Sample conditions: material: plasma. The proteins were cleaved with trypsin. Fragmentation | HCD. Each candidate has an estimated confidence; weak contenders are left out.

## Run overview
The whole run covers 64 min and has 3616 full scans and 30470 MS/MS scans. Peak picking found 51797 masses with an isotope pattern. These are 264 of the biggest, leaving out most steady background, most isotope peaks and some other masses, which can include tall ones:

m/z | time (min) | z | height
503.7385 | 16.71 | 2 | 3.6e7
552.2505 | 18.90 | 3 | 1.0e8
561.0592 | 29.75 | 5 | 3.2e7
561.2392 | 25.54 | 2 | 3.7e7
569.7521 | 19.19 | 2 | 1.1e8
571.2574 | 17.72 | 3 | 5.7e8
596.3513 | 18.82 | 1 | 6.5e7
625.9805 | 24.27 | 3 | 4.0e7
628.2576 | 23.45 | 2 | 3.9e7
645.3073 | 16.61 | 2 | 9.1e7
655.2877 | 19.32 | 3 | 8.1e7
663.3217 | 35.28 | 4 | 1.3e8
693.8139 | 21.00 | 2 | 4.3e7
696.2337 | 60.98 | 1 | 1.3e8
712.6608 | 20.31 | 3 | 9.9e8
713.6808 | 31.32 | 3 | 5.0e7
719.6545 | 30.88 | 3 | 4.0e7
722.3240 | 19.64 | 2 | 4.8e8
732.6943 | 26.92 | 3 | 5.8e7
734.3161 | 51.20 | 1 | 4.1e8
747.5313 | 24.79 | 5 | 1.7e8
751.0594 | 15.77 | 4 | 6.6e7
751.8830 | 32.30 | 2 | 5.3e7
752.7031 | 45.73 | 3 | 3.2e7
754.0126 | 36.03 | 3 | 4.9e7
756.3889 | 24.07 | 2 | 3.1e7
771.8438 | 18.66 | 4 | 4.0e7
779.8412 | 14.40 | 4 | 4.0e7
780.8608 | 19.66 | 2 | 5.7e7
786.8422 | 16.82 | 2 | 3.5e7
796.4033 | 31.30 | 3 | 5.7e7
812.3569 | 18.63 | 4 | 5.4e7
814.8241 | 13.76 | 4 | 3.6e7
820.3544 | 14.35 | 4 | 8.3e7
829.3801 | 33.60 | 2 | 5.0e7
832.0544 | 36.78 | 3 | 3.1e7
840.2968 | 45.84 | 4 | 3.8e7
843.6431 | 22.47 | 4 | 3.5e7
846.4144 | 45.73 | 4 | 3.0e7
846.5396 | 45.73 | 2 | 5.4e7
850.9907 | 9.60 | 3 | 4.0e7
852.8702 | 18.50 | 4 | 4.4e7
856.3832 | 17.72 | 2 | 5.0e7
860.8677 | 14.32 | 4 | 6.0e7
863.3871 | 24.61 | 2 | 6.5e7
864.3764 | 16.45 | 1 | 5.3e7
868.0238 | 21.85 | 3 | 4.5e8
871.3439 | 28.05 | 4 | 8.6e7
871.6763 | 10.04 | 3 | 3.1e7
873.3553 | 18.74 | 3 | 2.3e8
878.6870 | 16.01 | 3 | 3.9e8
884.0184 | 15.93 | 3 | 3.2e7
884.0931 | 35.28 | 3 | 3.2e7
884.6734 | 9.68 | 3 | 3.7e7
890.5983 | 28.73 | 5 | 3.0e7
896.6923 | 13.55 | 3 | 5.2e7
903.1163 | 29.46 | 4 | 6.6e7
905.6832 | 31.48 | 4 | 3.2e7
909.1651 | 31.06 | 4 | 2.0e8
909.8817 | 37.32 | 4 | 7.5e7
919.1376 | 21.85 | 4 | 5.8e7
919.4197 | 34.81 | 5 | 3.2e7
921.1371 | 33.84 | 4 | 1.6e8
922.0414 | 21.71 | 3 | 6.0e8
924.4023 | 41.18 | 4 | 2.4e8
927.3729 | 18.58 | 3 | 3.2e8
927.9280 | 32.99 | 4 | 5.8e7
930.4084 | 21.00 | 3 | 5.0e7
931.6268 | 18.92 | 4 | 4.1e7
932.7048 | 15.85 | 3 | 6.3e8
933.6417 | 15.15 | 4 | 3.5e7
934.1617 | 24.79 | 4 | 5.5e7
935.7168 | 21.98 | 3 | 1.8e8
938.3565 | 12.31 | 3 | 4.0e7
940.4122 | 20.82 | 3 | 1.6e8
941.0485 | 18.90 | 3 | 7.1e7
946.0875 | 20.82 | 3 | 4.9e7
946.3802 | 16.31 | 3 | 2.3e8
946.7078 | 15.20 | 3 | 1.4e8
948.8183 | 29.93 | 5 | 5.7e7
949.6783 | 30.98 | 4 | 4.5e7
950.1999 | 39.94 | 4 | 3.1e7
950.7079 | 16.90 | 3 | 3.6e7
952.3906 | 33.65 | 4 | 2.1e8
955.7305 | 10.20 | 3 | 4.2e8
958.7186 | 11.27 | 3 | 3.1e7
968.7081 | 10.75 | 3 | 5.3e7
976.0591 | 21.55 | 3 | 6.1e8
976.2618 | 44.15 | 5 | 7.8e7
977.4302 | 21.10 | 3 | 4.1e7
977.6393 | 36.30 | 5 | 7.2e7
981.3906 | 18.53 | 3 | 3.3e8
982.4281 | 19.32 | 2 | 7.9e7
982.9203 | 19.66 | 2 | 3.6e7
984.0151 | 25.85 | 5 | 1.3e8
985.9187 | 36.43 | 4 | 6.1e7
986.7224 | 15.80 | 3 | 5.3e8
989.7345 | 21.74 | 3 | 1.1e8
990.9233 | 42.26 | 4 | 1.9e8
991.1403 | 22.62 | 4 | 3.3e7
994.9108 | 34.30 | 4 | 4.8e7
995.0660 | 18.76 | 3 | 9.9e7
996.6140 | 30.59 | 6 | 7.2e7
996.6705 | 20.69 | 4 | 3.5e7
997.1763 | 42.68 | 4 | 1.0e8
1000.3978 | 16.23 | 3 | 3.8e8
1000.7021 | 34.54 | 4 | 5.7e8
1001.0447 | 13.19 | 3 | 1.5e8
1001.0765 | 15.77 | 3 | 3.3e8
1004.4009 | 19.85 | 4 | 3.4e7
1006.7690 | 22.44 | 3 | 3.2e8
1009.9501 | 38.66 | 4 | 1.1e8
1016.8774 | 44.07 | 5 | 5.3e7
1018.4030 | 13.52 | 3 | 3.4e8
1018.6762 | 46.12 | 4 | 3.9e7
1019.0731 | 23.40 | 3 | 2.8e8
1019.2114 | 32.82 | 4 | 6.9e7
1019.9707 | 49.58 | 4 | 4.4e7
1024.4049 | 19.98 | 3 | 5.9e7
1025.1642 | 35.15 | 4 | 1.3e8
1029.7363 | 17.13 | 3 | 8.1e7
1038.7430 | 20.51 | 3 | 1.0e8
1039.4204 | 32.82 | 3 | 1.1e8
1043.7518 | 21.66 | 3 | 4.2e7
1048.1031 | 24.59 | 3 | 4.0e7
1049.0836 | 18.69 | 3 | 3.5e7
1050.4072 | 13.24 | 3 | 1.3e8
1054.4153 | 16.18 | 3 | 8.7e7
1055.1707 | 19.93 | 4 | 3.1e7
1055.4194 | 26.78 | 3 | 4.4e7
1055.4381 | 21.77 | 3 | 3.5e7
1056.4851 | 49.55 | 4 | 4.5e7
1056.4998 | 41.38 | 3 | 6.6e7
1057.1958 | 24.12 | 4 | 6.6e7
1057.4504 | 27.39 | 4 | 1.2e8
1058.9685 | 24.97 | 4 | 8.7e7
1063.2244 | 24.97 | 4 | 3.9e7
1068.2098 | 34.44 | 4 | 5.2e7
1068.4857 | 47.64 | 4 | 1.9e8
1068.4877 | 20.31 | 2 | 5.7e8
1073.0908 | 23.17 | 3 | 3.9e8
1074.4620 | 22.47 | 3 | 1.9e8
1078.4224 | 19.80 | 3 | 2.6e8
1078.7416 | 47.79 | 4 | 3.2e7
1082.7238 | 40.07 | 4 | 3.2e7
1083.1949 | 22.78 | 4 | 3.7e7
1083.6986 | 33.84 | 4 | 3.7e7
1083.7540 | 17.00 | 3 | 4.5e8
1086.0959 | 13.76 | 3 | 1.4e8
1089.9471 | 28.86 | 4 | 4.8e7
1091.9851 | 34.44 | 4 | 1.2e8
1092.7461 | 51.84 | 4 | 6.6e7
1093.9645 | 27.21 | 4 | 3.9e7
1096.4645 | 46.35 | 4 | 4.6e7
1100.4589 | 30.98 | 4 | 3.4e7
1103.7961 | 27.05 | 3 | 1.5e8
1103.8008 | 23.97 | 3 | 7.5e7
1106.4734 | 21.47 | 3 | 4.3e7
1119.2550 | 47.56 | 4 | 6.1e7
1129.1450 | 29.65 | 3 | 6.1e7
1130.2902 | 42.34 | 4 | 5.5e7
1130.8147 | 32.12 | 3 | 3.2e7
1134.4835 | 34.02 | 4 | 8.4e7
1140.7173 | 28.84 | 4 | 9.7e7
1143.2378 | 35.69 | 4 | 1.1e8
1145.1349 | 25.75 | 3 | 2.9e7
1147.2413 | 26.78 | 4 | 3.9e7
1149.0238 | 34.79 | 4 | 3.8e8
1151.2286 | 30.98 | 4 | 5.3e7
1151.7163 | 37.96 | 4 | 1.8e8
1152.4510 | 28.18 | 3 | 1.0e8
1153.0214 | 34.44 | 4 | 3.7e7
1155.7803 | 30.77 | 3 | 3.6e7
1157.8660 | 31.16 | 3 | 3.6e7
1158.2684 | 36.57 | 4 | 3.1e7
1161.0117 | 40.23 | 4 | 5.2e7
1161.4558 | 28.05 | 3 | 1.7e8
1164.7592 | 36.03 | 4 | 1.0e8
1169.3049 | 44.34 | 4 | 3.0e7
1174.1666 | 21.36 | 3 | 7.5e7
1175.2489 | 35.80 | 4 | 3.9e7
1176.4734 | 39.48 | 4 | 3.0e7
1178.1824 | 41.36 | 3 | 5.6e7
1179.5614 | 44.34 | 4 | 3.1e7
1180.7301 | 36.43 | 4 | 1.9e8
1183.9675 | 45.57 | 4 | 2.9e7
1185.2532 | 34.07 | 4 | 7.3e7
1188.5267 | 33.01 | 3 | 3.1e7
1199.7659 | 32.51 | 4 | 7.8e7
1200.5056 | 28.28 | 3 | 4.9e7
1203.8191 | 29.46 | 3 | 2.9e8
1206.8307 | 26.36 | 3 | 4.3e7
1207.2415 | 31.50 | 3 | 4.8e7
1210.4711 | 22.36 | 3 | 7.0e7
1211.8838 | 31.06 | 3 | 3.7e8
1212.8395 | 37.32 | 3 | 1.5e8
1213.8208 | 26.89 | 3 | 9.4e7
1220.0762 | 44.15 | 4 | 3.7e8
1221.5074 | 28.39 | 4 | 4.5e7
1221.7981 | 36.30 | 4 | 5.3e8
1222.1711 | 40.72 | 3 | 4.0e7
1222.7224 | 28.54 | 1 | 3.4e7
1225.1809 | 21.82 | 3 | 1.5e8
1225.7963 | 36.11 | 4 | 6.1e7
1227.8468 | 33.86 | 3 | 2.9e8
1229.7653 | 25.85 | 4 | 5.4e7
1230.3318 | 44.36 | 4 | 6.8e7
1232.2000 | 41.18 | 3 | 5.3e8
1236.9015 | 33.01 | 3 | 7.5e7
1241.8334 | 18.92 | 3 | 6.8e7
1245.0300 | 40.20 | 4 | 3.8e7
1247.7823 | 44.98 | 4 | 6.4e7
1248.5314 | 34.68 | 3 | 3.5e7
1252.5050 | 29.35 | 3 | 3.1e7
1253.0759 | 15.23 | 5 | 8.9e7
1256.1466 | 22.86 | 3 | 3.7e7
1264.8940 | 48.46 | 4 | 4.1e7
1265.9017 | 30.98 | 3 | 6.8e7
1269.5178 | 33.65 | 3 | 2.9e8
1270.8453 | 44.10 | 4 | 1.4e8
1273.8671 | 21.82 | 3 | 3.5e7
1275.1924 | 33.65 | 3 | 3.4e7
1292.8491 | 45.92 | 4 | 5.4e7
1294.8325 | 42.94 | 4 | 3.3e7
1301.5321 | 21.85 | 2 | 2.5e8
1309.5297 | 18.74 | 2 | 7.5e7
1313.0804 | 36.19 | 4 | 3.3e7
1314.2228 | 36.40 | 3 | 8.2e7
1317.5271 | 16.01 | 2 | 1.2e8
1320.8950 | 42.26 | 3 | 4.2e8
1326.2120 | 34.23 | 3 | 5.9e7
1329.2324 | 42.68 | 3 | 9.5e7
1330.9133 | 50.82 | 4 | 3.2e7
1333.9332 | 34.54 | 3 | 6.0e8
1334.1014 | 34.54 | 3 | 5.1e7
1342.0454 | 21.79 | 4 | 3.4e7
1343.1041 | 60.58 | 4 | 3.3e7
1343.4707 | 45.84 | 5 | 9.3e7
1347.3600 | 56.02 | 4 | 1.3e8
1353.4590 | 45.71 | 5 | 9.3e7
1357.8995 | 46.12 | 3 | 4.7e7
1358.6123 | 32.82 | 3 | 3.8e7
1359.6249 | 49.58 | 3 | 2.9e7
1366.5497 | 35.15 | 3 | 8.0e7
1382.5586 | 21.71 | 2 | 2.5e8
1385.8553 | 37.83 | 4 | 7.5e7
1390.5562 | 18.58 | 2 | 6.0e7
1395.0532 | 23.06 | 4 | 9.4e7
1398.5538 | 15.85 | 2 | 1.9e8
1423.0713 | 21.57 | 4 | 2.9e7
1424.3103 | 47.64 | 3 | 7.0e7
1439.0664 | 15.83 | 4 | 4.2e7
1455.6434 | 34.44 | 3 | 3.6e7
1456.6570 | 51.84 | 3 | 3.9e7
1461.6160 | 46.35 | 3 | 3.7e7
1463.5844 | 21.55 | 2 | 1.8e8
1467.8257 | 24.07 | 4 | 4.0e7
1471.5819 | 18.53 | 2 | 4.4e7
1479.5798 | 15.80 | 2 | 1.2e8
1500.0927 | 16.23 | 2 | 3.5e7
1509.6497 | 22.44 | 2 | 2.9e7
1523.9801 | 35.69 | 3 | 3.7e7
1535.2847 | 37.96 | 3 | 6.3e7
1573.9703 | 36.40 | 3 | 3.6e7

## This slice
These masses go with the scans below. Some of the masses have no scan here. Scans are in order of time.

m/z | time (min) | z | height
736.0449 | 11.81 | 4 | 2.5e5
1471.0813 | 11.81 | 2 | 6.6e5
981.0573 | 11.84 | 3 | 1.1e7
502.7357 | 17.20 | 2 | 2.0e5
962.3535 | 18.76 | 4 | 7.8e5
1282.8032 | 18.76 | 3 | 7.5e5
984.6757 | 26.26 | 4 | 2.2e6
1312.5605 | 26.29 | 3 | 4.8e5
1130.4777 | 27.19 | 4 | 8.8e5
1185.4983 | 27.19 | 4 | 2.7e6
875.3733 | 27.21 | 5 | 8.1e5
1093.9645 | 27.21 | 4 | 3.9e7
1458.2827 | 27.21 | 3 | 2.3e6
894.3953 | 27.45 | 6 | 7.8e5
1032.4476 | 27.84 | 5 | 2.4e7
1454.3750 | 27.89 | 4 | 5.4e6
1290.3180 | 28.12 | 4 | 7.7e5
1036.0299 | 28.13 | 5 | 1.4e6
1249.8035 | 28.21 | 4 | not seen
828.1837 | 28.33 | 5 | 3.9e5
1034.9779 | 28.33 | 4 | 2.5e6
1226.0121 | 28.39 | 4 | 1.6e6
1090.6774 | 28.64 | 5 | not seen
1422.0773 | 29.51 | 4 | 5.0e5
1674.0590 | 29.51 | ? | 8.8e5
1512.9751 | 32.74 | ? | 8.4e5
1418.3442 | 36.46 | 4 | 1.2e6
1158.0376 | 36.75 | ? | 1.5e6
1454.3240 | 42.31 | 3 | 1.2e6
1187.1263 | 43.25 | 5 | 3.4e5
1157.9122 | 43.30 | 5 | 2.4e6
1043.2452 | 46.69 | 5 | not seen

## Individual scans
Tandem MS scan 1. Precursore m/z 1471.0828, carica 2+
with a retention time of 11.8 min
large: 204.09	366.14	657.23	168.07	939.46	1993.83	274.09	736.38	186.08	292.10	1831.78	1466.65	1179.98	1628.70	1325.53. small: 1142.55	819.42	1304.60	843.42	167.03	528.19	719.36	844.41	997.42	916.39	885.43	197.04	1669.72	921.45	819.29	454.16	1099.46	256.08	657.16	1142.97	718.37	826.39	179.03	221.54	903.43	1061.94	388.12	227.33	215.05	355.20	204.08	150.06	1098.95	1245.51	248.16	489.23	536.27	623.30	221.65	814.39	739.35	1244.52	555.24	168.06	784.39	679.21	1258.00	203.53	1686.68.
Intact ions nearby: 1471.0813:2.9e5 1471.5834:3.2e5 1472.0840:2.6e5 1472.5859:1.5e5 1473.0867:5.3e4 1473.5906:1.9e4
Candidates: {"LSSN(+2204.77)STK": "fairly confident"}
Marked peaks: 168.07 = ox HexNAc-2H2O; 186.08 = ox HexNAc-H2O; 204.09 = ox HexNAc; 248.16 = y_2; 274.09 = ox NeuAc-H2O; 292.10 = ox NeuAc; 366.14 = ox HexHexNAc; 489.23 = b_5; 528.19 = ox Hex2HexNAc; 536.27 = y_5; 623.30 = y_6; 657.23 = ox HexHexNAcNeuAc; 736.38 = Y0; 939.46 = Y1; 1142.55 = Y2; 1304.60 = Y3; 1466.65 = Y4; 1628.70 = Y5

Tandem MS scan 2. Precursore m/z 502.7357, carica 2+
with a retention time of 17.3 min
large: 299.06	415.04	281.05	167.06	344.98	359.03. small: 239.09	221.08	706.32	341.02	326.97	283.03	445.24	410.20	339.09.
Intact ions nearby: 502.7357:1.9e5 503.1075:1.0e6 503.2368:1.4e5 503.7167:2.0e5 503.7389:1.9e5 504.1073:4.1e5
Candidates: {"VDNALQSGNS": "tentative"}
Marked peaks: none

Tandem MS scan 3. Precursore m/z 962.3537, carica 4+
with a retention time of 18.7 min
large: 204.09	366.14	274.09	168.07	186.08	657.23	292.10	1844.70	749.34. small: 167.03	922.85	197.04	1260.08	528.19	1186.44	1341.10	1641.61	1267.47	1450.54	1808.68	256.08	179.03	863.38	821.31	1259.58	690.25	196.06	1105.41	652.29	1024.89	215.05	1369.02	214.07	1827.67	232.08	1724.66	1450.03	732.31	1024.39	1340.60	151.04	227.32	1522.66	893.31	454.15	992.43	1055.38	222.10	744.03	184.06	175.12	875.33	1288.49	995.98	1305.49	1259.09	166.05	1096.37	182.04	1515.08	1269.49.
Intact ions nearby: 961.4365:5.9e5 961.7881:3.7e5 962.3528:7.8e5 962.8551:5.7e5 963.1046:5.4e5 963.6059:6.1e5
Candidates: {"N(+2204.77)C(+57.02)C(+57.02)NTENPPGC(+57.02)YR": "fairly confident"}
Marked peaks: 168.07 = ox HexNAc-2H2O; 175.12 = y_1; 186.08 = ox HexNAc-H2O; 204.09 = ox HexNAc; 274.09 = ox NeuAc-H2O; 292.10 = ox NeuAc; 366.14 = ox HexHexNAc; 528.19 = ox Hex2HexNAc; 652.29 = y_5; 657.23 = ox HexHexNAcNeuAc; 732.31 = y_6-NH3; 749.34 = y_6; 821.31 = Y0++; 863.38 = y_7; 922.85 = Y1++; 992.43 = y_8; 1024.39 = Y2++; 1024.89 = Y2++ iso1; 1105.41 = Y3++; 1186.44 = Y4++; 1267.47 = Y5++; 1641.61 = Y0; 1844.70 = Y1

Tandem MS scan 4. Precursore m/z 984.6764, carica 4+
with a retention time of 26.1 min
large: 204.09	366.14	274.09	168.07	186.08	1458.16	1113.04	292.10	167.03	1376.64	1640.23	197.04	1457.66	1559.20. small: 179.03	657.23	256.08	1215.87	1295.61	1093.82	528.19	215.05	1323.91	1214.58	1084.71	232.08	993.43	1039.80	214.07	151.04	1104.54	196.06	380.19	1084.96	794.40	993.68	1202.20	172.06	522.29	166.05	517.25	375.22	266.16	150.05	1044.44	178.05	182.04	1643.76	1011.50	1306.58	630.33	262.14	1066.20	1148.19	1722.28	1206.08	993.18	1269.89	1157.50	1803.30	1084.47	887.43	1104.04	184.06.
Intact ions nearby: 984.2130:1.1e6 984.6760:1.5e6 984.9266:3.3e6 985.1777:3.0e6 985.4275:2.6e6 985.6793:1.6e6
Candidates: {"ELHHLQEQN(+1913.68)VSNAFLDK": "fairly confident"}
Marked peaks: 168.07 = ox HexNAc-2H2O; 186.08 = ox HexNAc-H2O; 204.09 = ox HexNAc; 262.14 = y_2; 274.09 = ox NeuAc-H2O; 292.10 = ox NeuAc; 366.14 = ox HexHexNAc; 375.22 = y_3; 380.19 = b_3; 517.25 = b_4; 522.29 = y_4; 528.19 = ox Hex2HexNAc; 630.33 = b_5; 657.23 = ox HexHexNAcNeuAc; 794.40 = y_7; 887.43 = b_7; 1011.50 = Y0++; 1113.04 = Y1++; 1214.58 = Y2++; 1295.61 = Y3++; 1376.64 = Y4++; 1457.66 = Y5++; 1458.16 = Y5++ iso1

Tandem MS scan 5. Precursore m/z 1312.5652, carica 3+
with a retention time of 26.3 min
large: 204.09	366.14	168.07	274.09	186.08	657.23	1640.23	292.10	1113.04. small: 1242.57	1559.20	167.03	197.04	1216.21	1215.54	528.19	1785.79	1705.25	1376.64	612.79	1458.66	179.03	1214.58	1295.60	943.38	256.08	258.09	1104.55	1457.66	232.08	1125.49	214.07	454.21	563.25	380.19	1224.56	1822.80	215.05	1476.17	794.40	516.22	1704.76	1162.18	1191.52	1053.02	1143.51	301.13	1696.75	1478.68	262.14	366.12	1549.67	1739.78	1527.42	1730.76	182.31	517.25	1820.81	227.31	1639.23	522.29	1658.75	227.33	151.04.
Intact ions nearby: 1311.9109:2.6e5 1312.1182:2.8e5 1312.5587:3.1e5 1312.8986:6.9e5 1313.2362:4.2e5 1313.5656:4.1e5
Candidates: {"ELHHLQEQN(+1913.68)VSNAFLDK": "fairly confident"}
Marked peaks: 168.07 = ox HexNAc-2H2O; 186.08 = ox HexNAc-H2O; 204.09 = ox HexNAc; 262.14 = y_2; 274.09 = ox NeuAc-H2O; 292.10 = ox NeuAc; 366.14 = ox HexHexNAc; 380.19 = b_3; 517.25 = b_4; 522.29 = y_4; 528.19 = ox Hex2HexNAc; 657.23 = ox HexHexNAcNeuAc; 794.40 = y_7; 1113.04 = Y1++; 1214.58 = Y2++; 1295.60 = Y3++; 1376.64 = Y4++; 1457.66 = Y5++

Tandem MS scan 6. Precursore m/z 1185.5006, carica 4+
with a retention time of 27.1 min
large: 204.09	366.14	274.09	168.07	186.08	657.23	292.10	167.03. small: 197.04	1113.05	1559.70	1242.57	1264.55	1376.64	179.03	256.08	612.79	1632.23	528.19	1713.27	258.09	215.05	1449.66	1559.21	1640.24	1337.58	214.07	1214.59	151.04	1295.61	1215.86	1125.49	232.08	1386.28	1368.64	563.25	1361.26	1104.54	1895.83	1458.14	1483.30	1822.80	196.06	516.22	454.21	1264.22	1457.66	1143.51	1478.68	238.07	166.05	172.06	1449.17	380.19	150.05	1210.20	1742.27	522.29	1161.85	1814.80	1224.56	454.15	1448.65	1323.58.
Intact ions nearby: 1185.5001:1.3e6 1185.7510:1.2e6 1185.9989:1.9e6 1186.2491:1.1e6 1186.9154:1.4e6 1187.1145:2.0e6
Candidates: unknown

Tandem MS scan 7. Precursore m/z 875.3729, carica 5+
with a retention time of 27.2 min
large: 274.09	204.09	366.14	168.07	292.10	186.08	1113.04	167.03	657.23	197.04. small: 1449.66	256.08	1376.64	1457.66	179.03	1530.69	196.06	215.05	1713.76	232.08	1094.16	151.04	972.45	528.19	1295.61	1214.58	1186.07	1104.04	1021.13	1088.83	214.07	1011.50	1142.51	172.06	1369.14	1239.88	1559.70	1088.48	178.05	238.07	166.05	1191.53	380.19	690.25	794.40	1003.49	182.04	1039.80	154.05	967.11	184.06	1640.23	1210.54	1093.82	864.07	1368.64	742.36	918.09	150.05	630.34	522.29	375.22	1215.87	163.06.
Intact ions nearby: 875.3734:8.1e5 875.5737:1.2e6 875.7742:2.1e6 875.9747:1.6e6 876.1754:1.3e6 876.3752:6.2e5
Candidates: {"ELHHLQEQN(+2350.83)VSNAFLDK": "fairly confident"}
Marked peaks: 168.07 = ox HexNAc-2H2O; 186.08 = ox HexNAc-H2O; 204.09 = ox HexNAc; 274.09 = ox NeuAc-H2O; 292.10 = ox NeuAc; 366.14 = ox HexHexNAc; 375.22 = y_3; 380.19 = b_3; 522.29 = y_4; 528.19 = ox Hex2HexNAc; 630.34 = b_5; 657.23 = ox HexHexNAcNeuAc; 794.40 = y_7; 864.07 = Y3+++; 918.09 = Y4+++; 1011.50 = Y0++; 1113.04 = Y1++; 1186.07 = Y1+Fuc++; 1214.58 = Y2++; 1295.61 = Y3++; 1376.64 = Y4++; 1457.66 = Y5++

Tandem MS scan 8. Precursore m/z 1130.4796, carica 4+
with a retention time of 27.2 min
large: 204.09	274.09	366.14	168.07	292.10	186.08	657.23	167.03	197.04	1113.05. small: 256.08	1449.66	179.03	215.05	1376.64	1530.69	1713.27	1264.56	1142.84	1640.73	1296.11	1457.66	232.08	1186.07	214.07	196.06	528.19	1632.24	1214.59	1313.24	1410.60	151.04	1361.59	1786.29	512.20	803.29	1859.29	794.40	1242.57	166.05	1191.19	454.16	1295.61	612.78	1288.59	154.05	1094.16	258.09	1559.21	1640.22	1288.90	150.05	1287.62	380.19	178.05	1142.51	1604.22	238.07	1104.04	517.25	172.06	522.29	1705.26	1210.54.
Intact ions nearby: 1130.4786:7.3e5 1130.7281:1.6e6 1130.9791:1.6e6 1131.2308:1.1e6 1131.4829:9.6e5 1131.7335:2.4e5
Candidates: {"ELHHLQEQNVSNAFLDK carrying about 2497 Da of N-glycan of unsettled composition": "fairly confident"}
Marked peaks: 168.07 = ox HexNAc-2H2O; 186.08 = ox HexNAc-H2O; 204.09 = ox HexNAc; 366.14 = ox HexHexNAc; 380.19 = b_3; 512.20 = ox HexHexNAcFuc; 517.25 = b_4; 522.29 = y_4; 528.19 = ox Hex2HexNAc; 794.40 = y_7; 1113.05 = Y1++; 1186.07 = Y1+Fuc++; 1214.59 = Y2++; 1287.62 = Y2+Fuc++; 1295.61 = Y3++; 1296.11 = Y3++ iso1; 1376.64 = Y4++; 1457.66 = Y5++

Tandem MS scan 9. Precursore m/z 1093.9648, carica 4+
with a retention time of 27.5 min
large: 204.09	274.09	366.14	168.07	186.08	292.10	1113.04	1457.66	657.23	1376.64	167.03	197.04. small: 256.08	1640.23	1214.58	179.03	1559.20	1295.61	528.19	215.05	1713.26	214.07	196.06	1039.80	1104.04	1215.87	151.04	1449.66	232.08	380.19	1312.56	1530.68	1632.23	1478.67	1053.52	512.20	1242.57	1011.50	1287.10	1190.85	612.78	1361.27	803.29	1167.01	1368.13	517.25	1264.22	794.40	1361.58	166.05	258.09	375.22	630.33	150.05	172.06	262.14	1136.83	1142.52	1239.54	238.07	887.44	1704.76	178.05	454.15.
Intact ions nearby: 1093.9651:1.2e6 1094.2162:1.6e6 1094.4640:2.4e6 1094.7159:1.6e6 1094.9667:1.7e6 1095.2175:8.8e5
Candidates: {"ELHHLQEQN(+2350.83)VSNAFLDK": "fairly confident"}
Marked peaks: 168.07 = ox HexNAc-2H2O; 186.08 = ox HexNAc-H2O; 204.09 = ox HexNAc; 262.14 = y_2; 274.09 = ox NeuAc-H2O; 292.10 = ox NeuAc; 366.14 = ox HexHexNAc; 375.22 = y_3; 380.19 = b_3; 512.20 = ox HexHexNAcFuc; 517.25 = b_4; 528.19 = ox Hex2HexNAc; 630.33 = b_5; 657.23 = ox HexHexNAcNeuAc; 794.40 = y_7; 887.44 = b_7; 1011.50 = Y0++; 1113.04 = Y1++; 1214.58 = Y2++; 1295.61 = Y3++; 1376.64 = Y4++; 1457.66 = Y5++

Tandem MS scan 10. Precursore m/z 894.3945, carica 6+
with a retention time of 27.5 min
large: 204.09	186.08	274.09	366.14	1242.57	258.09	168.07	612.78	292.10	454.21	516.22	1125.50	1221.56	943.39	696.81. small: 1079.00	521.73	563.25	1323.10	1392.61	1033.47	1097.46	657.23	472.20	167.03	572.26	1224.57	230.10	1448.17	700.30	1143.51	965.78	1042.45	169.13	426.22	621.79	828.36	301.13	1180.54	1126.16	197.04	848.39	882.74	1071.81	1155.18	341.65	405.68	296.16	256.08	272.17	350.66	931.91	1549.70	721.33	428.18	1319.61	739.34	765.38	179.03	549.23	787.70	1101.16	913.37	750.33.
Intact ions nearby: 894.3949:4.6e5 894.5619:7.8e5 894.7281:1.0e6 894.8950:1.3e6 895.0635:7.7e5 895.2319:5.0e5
Candidates: no peptide assigned

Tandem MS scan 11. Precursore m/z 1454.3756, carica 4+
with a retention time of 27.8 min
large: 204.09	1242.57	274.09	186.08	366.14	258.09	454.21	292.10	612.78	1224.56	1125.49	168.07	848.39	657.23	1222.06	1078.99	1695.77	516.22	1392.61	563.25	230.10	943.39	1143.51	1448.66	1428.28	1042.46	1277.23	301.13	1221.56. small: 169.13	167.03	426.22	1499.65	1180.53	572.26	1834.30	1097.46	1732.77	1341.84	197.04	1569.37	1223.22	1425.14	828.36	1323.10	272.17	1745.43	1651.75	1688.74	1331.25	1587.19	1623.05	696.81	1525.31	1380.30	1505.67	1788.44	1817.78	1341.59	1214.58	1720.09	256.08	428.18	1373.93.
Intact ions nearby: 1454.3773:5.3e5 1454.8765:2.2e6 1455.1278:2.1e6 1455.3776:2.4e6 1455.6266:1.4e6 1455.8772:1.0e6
Candidates: no reliable match

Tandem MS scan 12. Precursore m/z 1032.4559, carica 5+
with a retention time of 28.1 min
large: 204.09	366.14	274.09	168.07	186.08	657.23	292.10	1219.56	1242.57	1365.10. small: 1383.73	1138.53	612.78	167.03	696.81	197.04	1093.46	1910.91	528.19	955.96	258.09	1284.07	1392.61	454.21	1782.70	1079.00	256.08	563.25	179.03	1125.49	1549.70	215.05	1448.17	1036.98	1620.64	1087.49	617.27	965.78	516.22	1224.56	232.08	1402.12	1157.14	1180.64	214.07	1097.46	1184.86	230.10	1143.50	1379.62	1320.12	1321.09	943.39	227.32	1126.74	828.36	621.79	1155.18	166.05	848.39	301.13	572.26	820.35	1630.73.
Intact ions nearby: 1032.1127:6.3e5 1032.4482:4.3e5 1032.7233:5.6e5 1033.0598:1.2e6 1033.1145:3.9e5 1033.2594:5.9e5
Candidates: unknown

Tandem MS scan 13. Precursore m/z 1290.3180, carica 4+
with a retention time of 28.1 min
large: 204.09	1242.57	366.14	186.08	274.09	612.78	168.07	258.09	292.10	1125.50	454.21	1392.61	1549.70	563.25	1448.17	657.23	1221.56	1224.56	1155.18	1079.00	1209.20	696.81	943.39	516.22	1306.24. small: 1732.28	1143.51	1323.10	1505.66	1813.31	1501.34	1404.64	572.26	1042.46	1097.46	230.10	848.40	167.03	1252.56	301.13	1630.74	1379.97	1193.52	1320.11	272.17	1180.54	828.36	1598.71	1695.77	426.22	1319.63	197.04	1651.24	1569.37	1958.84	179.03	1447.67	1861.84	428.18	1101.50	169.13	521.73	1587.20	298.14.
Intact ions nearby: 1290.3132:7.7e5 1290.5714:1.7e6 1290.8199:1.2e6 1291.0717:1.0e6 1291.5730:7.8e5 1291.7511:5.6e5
Candidates: unidentified

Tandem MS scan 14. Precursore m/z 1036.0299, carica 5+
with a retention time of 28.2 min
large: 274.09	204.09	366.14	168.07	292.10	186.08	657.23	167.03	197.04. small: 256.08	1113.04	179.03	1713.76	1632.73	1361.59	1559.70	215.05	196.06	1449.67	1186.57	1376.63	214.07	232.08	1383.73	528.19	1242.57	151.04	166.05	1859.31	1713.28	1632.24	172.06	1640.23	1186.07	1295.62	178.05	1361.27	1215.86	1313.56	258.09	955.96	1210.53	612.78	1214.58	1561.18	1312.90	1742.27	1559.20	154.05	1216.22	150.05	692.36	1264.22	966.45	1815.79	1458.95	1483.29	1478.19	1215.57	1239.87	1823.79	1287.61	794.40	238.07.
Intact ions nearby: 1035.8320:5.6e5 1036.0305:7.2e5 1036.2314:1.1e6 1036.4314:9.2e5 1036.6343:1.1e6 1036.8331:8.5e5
Candidates: no reliable match

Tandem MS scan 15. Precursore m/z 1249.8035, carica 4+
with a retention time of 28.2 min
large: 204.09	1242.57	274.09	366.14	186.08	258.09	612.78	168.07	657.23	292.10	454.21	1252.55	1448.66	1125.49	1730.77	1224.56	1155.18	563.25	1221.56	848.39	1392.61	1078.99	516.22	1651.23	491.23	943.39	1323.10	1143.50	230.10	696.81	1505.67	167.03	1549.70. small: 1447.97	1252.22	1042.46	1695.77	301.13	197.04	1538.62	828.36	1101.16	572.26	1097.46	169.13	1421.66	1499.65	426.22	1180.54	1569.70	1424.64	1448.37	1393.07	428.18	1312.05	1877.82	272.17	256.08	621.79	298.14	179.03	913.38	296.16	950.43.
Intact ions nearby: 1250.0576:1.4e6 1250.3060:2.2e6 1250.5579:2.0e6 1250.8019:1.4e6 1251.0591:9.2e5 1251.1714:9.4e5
Candidates: unknown

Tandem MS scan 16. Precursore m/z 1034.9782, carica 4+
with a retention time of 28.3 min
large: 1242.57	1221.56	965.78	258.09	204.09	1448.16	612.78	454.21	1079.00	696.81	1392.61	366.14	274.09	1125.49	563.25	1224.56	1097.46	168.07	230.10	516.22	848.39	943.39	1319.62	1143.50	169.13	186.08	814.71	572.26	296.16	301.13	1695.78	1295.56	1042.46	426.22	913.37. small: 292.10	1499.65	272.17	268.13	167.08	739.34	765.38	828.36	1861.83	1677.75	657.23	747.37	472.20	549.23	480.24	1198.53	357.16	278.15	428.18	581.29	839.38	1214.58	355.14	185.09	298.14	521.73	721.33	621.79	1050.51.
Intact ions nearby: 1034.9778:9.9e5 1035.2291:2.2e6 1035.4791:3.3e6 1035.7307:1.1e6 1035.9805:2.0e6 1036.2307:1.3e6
Candidates: {"HYTNPSQDVTVPC(+57.02)PVPSTPPTPSPSTPPTPSPSC(+57.02)C(+57.02)HPR": "fairly confident"}
Marked peaks: 167.08 = int PS-H2O; 185.09 = int PS; 230.10 = int PC(+57.02)-CO; 258.09 = int PC(+57.02); 272.17 = y_2; 278.15 = int TPP-H2O; 296.16 = int TPP; 301.13 = b_2; 355.14 = int PC(+57.02)P; 357.16 = int VPC(+57.02); 428.18 = int PSQD; 454.21 = int VPC(+57.02)P; 472.20 = b_8++; 480.24 = int PSTPP; 516.22 = b_4; 521.73 = b_9++; 549.23 = y_9++; 563.25 = b_10-H2O++; 572.26 = b_10++; 581.29 = int PSTPPT; 612.78 = b_11-H2O++; 621.79 = b_11++; 696.81 = y_12++; 814.71 = y_23+++; 828.36 = b_7; 839.38 = y_15++; 848.39 = b_15++; 913.37 = y_7; 943.39 = b_8; 965.78 = y_27+++; 1042.46 = b_9; 1079.00 = y_20++; 1097.46 = y_9; 1125.49 = b_10-H2O; 1143.50 = b_10; 1214.58 = a_11; 1221.56 = y_23++; 1224.56 = b_11-H2O; 1242.57 = b_11; 1295.56 = y_11; 1319.62 = y_25++; 1392.61 = y_12; 1448.16 = y_27++; 1499.65 = b_13; 1677.75 = y_15; 1695.78 = b_15; 1861.83 = y_17

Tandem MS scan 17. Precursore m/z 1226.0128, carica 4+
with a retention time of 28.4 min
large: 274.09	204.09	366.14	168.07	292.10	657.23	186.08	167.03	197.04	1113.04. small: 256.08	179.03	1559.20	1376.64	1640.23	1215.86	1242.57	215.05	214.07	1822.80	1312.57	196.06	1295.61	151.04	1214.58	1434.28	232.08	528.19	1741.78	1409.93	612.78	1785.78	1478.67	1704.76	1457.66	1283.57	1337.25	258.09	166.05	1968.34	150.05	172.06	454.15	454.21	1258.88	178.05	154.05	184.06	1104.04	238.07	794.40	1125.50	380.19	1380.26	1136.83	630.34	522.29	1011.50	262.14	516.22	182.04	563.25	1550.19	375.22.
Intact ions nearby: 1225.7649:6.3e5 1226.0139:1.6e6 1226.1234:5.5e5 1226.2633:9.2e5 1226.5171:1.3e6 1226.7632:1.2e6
Candidates: {"ELHHLQEQNVSNAFLDK carrying about 2879 Da of N-glycan of unsettled composition": "fairly confident"}
Marked peaks: 168.07 = ox HexNAc-2H2O; 186.08 = ox HexNAc-H2O; 204.09 = ox HexNAc; 262.14 = y_2; 274.09 = ox NeuAc-H2O; 292.10 = ox NeuAc; 366.14 = ox HexHexNAc; 375.22 = y_3; 380.19 = b_3; 522.29 = y_4; 528.19 = ox Hex2HexNAc; 630.34 = b_5; 657.23 = ox HexHexNAcNeuAc; 794.40 = y_7; 1011.50 = Y0++; 1113.04 = Y1++; 1214.58 = Y2++; 1295.61 = Y3++; 1376.64 = Y4++; 1457.66 = Y5++

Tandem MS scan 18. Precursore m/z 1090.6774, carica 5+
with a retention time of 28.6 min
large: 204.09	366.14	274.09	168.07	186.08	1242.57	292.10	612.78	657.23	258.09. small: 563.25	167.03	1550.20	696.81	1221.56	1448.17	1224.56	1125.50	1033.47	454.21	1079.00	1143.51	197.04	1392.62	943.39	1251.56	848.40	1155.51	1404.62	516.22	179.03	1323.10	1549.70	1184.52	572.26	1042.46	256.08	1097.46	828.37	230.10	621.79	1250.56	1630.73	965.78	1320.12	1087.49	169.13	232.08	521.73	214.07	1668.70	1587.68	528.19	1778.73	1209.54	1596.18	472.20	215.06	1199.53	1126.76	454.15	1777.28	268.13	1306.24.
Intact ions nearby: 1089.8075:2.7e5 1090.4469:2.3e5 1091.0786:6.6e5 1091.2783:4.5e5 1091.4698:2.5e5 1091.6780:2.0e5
Candidates: not identified

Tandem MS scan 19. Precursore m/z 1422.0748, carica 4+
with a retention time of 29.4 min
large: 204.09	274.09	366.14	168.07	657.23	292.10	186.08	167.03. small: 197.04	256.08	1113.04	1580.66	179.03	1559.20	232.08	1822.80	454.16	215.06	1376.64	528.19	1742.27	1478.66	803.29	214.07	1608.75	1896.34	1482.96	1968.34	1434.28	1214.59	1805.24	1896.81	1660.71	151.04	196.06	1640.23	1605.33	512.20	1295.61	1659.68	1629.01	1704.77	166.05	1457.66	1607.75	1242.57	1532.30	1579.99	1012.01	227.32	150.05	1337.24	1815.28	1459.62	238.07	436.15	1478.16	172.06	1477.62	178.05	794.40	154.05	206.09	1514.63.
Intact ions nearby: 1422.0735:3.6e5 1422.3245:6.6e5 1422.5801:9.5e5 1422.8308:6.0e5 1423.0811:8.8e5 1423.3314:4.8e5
Candidates: no confident match

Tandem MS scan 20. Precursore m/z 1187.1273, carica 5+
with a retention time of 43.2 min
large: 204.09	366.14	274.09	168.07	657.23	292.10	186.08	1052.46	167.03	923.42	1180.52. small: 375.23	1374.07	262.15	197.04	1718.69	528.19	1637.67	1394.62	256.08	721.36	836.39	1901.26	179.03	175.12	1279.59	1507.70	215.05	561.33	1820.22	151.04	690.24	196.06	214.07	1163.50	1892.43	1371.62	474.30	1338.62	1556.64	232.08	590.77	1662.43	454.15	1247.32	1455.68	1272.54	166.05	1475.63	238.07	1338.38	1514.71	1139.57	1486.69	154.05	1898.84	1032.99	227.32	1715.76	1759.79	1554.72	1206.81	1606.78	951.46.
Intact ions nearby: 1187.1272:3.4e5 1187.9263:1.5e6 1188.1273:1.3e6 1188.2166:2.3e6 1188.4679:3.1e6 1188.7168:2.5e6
Candidates: unknown

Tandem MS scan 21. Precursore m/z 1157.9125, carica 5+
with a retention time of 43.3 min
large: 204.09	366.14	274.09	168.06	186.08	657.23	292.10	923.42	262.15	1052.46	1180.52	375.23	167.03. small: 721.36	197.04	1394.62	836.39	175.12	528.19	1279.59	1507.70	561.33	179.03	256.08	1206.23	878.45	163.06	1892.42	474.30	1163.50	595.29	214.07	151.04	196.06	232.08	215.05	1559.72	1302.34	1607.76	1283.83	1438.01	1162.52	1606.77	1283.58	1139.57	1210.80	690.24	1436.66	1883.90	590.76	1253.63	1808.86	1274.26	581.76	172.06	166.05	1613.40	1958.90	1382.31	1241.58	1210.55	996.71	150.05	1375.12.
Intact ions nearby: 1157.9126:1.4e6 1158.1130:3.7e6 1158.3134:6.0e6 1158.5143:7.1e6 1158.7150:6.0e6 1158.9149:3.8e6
Candidates: none found

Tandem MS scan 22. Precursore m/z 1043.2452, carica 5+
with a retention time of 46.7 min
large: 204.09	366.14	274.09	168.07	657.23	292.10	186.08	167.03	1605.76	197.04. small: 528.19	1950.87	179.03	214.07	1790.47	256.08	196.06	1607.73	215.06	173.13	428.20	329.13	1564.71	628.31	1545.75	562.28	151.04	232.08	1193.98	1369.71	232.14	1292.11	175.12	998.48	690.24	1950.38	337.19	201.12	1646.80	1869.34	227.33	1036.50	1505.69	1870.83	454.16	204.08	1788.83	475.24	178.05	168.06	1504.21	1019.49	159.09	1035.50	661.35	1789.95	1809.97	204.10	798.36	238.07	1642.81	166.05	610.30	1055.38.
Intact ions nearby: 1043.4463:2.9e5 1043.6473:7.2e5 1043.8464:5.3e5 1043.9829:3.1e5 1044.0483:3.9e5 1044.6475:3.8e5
Candidates: {"SIPAC(+57.02)VPWSPYLFQPN(+2204.77)DTC(+57.02)IVSGWGR": "fairly confident"}
Marked peaks: 159.09 = Imm-W; 168.07 = ox HexNAc-2H2O; 173.13 = a_2; 175.12 = y_1; 186.08 = ox HexNAc-H2O; 201.12 = b_2; 204.09 = ox HexNAc; 232.14 = y_2; 274.09 = ox NeuAc-H2O; 292.10 = ox NeuAc; 329.13 = int PAC(+57.02); 366.14 = ox HexHexNAc; 428.20 = int PAC(+57.02)V; 475.24 = y_4; 528.19 = ox Hex2HexNAc; 562.28 = y_5; 610.30 = b_6-H2O; 628.31 = b_6; 657.23 = ox HexHexNAcNeuAc; 661.35 = y_6; 998.48 = b_9; 1035.50 = y_9; 1036.50 = y_9 iso1; 1504.21 = Y0++; 1605.76 = Y1++; 1646.80 = b_14; 1869.34 = Y4++; 1950.38 = Y5++

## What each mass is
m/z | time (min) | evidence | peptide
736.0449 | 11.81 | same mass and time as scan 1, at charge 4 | LSSN(+2204.77)STK
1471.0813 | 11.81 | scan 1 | LSSN(+2204.77)STK
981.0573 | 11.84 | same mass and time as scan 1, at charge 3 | LSSN(+2204.77)STK
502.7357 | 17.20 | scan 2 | VDNALQSGNS (uncertain)
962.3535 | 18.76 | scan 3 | N(+2204.77)C(+57.02)C(+57.02)NTENPPGC(+57.02)YR
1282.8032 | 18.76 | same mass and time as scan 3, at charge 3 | N(+2204.77)C(+57.02)C(+57.02)NTENPPGC(+57.02)YR
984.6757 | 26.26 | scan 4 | ELHHLQEQN(+1913.68)VSNAFLDK
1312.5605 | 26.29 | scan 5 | ELHHLQEQN(+1913.68)VSNAFLDK
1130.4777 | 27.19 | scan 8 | ELHHLQEQNVSNAFLDK, glycosylated (about 2497 Da of glycan, composition uncertain)
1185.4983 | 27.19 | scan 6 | unknown
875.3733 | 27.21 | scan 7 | ELHHLQEQN(+2350.83)VSNAFLDK
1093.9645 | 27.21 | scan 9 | ELHHLQEQN(+2350.83)VSNAFLDK
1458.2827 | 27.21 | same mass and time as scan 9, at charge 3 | ELHHLQEQN(+2350.83)VSNAFLDK
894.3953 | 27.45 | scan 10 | unknown
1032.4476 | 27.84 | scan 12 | unknown
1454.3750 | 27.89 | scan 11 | unknown
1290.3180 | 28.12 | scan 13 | unknown
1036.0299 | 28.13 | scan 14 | unknown
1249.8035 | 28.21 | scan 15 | unknown
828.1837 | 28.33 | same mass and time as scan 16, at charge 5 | HYTNPSQDVTVPC(+57.02)PVPSTPPTPSPSTPPTPSPSC(+57.02)C(+57.02)HPR
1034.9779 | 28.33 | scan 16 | HYTNPSQDVTVPC(+57.02)PVPSTPPTPSPSTPPTPSPSC(+57.02)C(+57.02)HPR
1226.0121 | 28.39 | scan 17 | ELHHLQEQNVSNAFLDK, glycosylated (about 2879 Da of glycan, composition uncertain)
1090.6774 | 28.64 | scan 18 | unknown
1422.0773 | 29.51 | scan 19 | unknown
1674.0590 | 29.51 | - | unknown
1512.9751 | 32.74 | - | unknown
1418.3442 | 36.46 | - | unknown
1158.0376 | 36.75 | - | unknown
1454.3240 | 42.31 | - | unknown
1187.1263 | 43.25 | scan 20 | unknown
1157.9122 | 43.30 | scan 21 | unknown
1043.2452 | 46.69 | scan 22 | SIPAC(+57.02)VPWSPYLFQPN(+2204.77)DTC(+57.02)IVSGWGR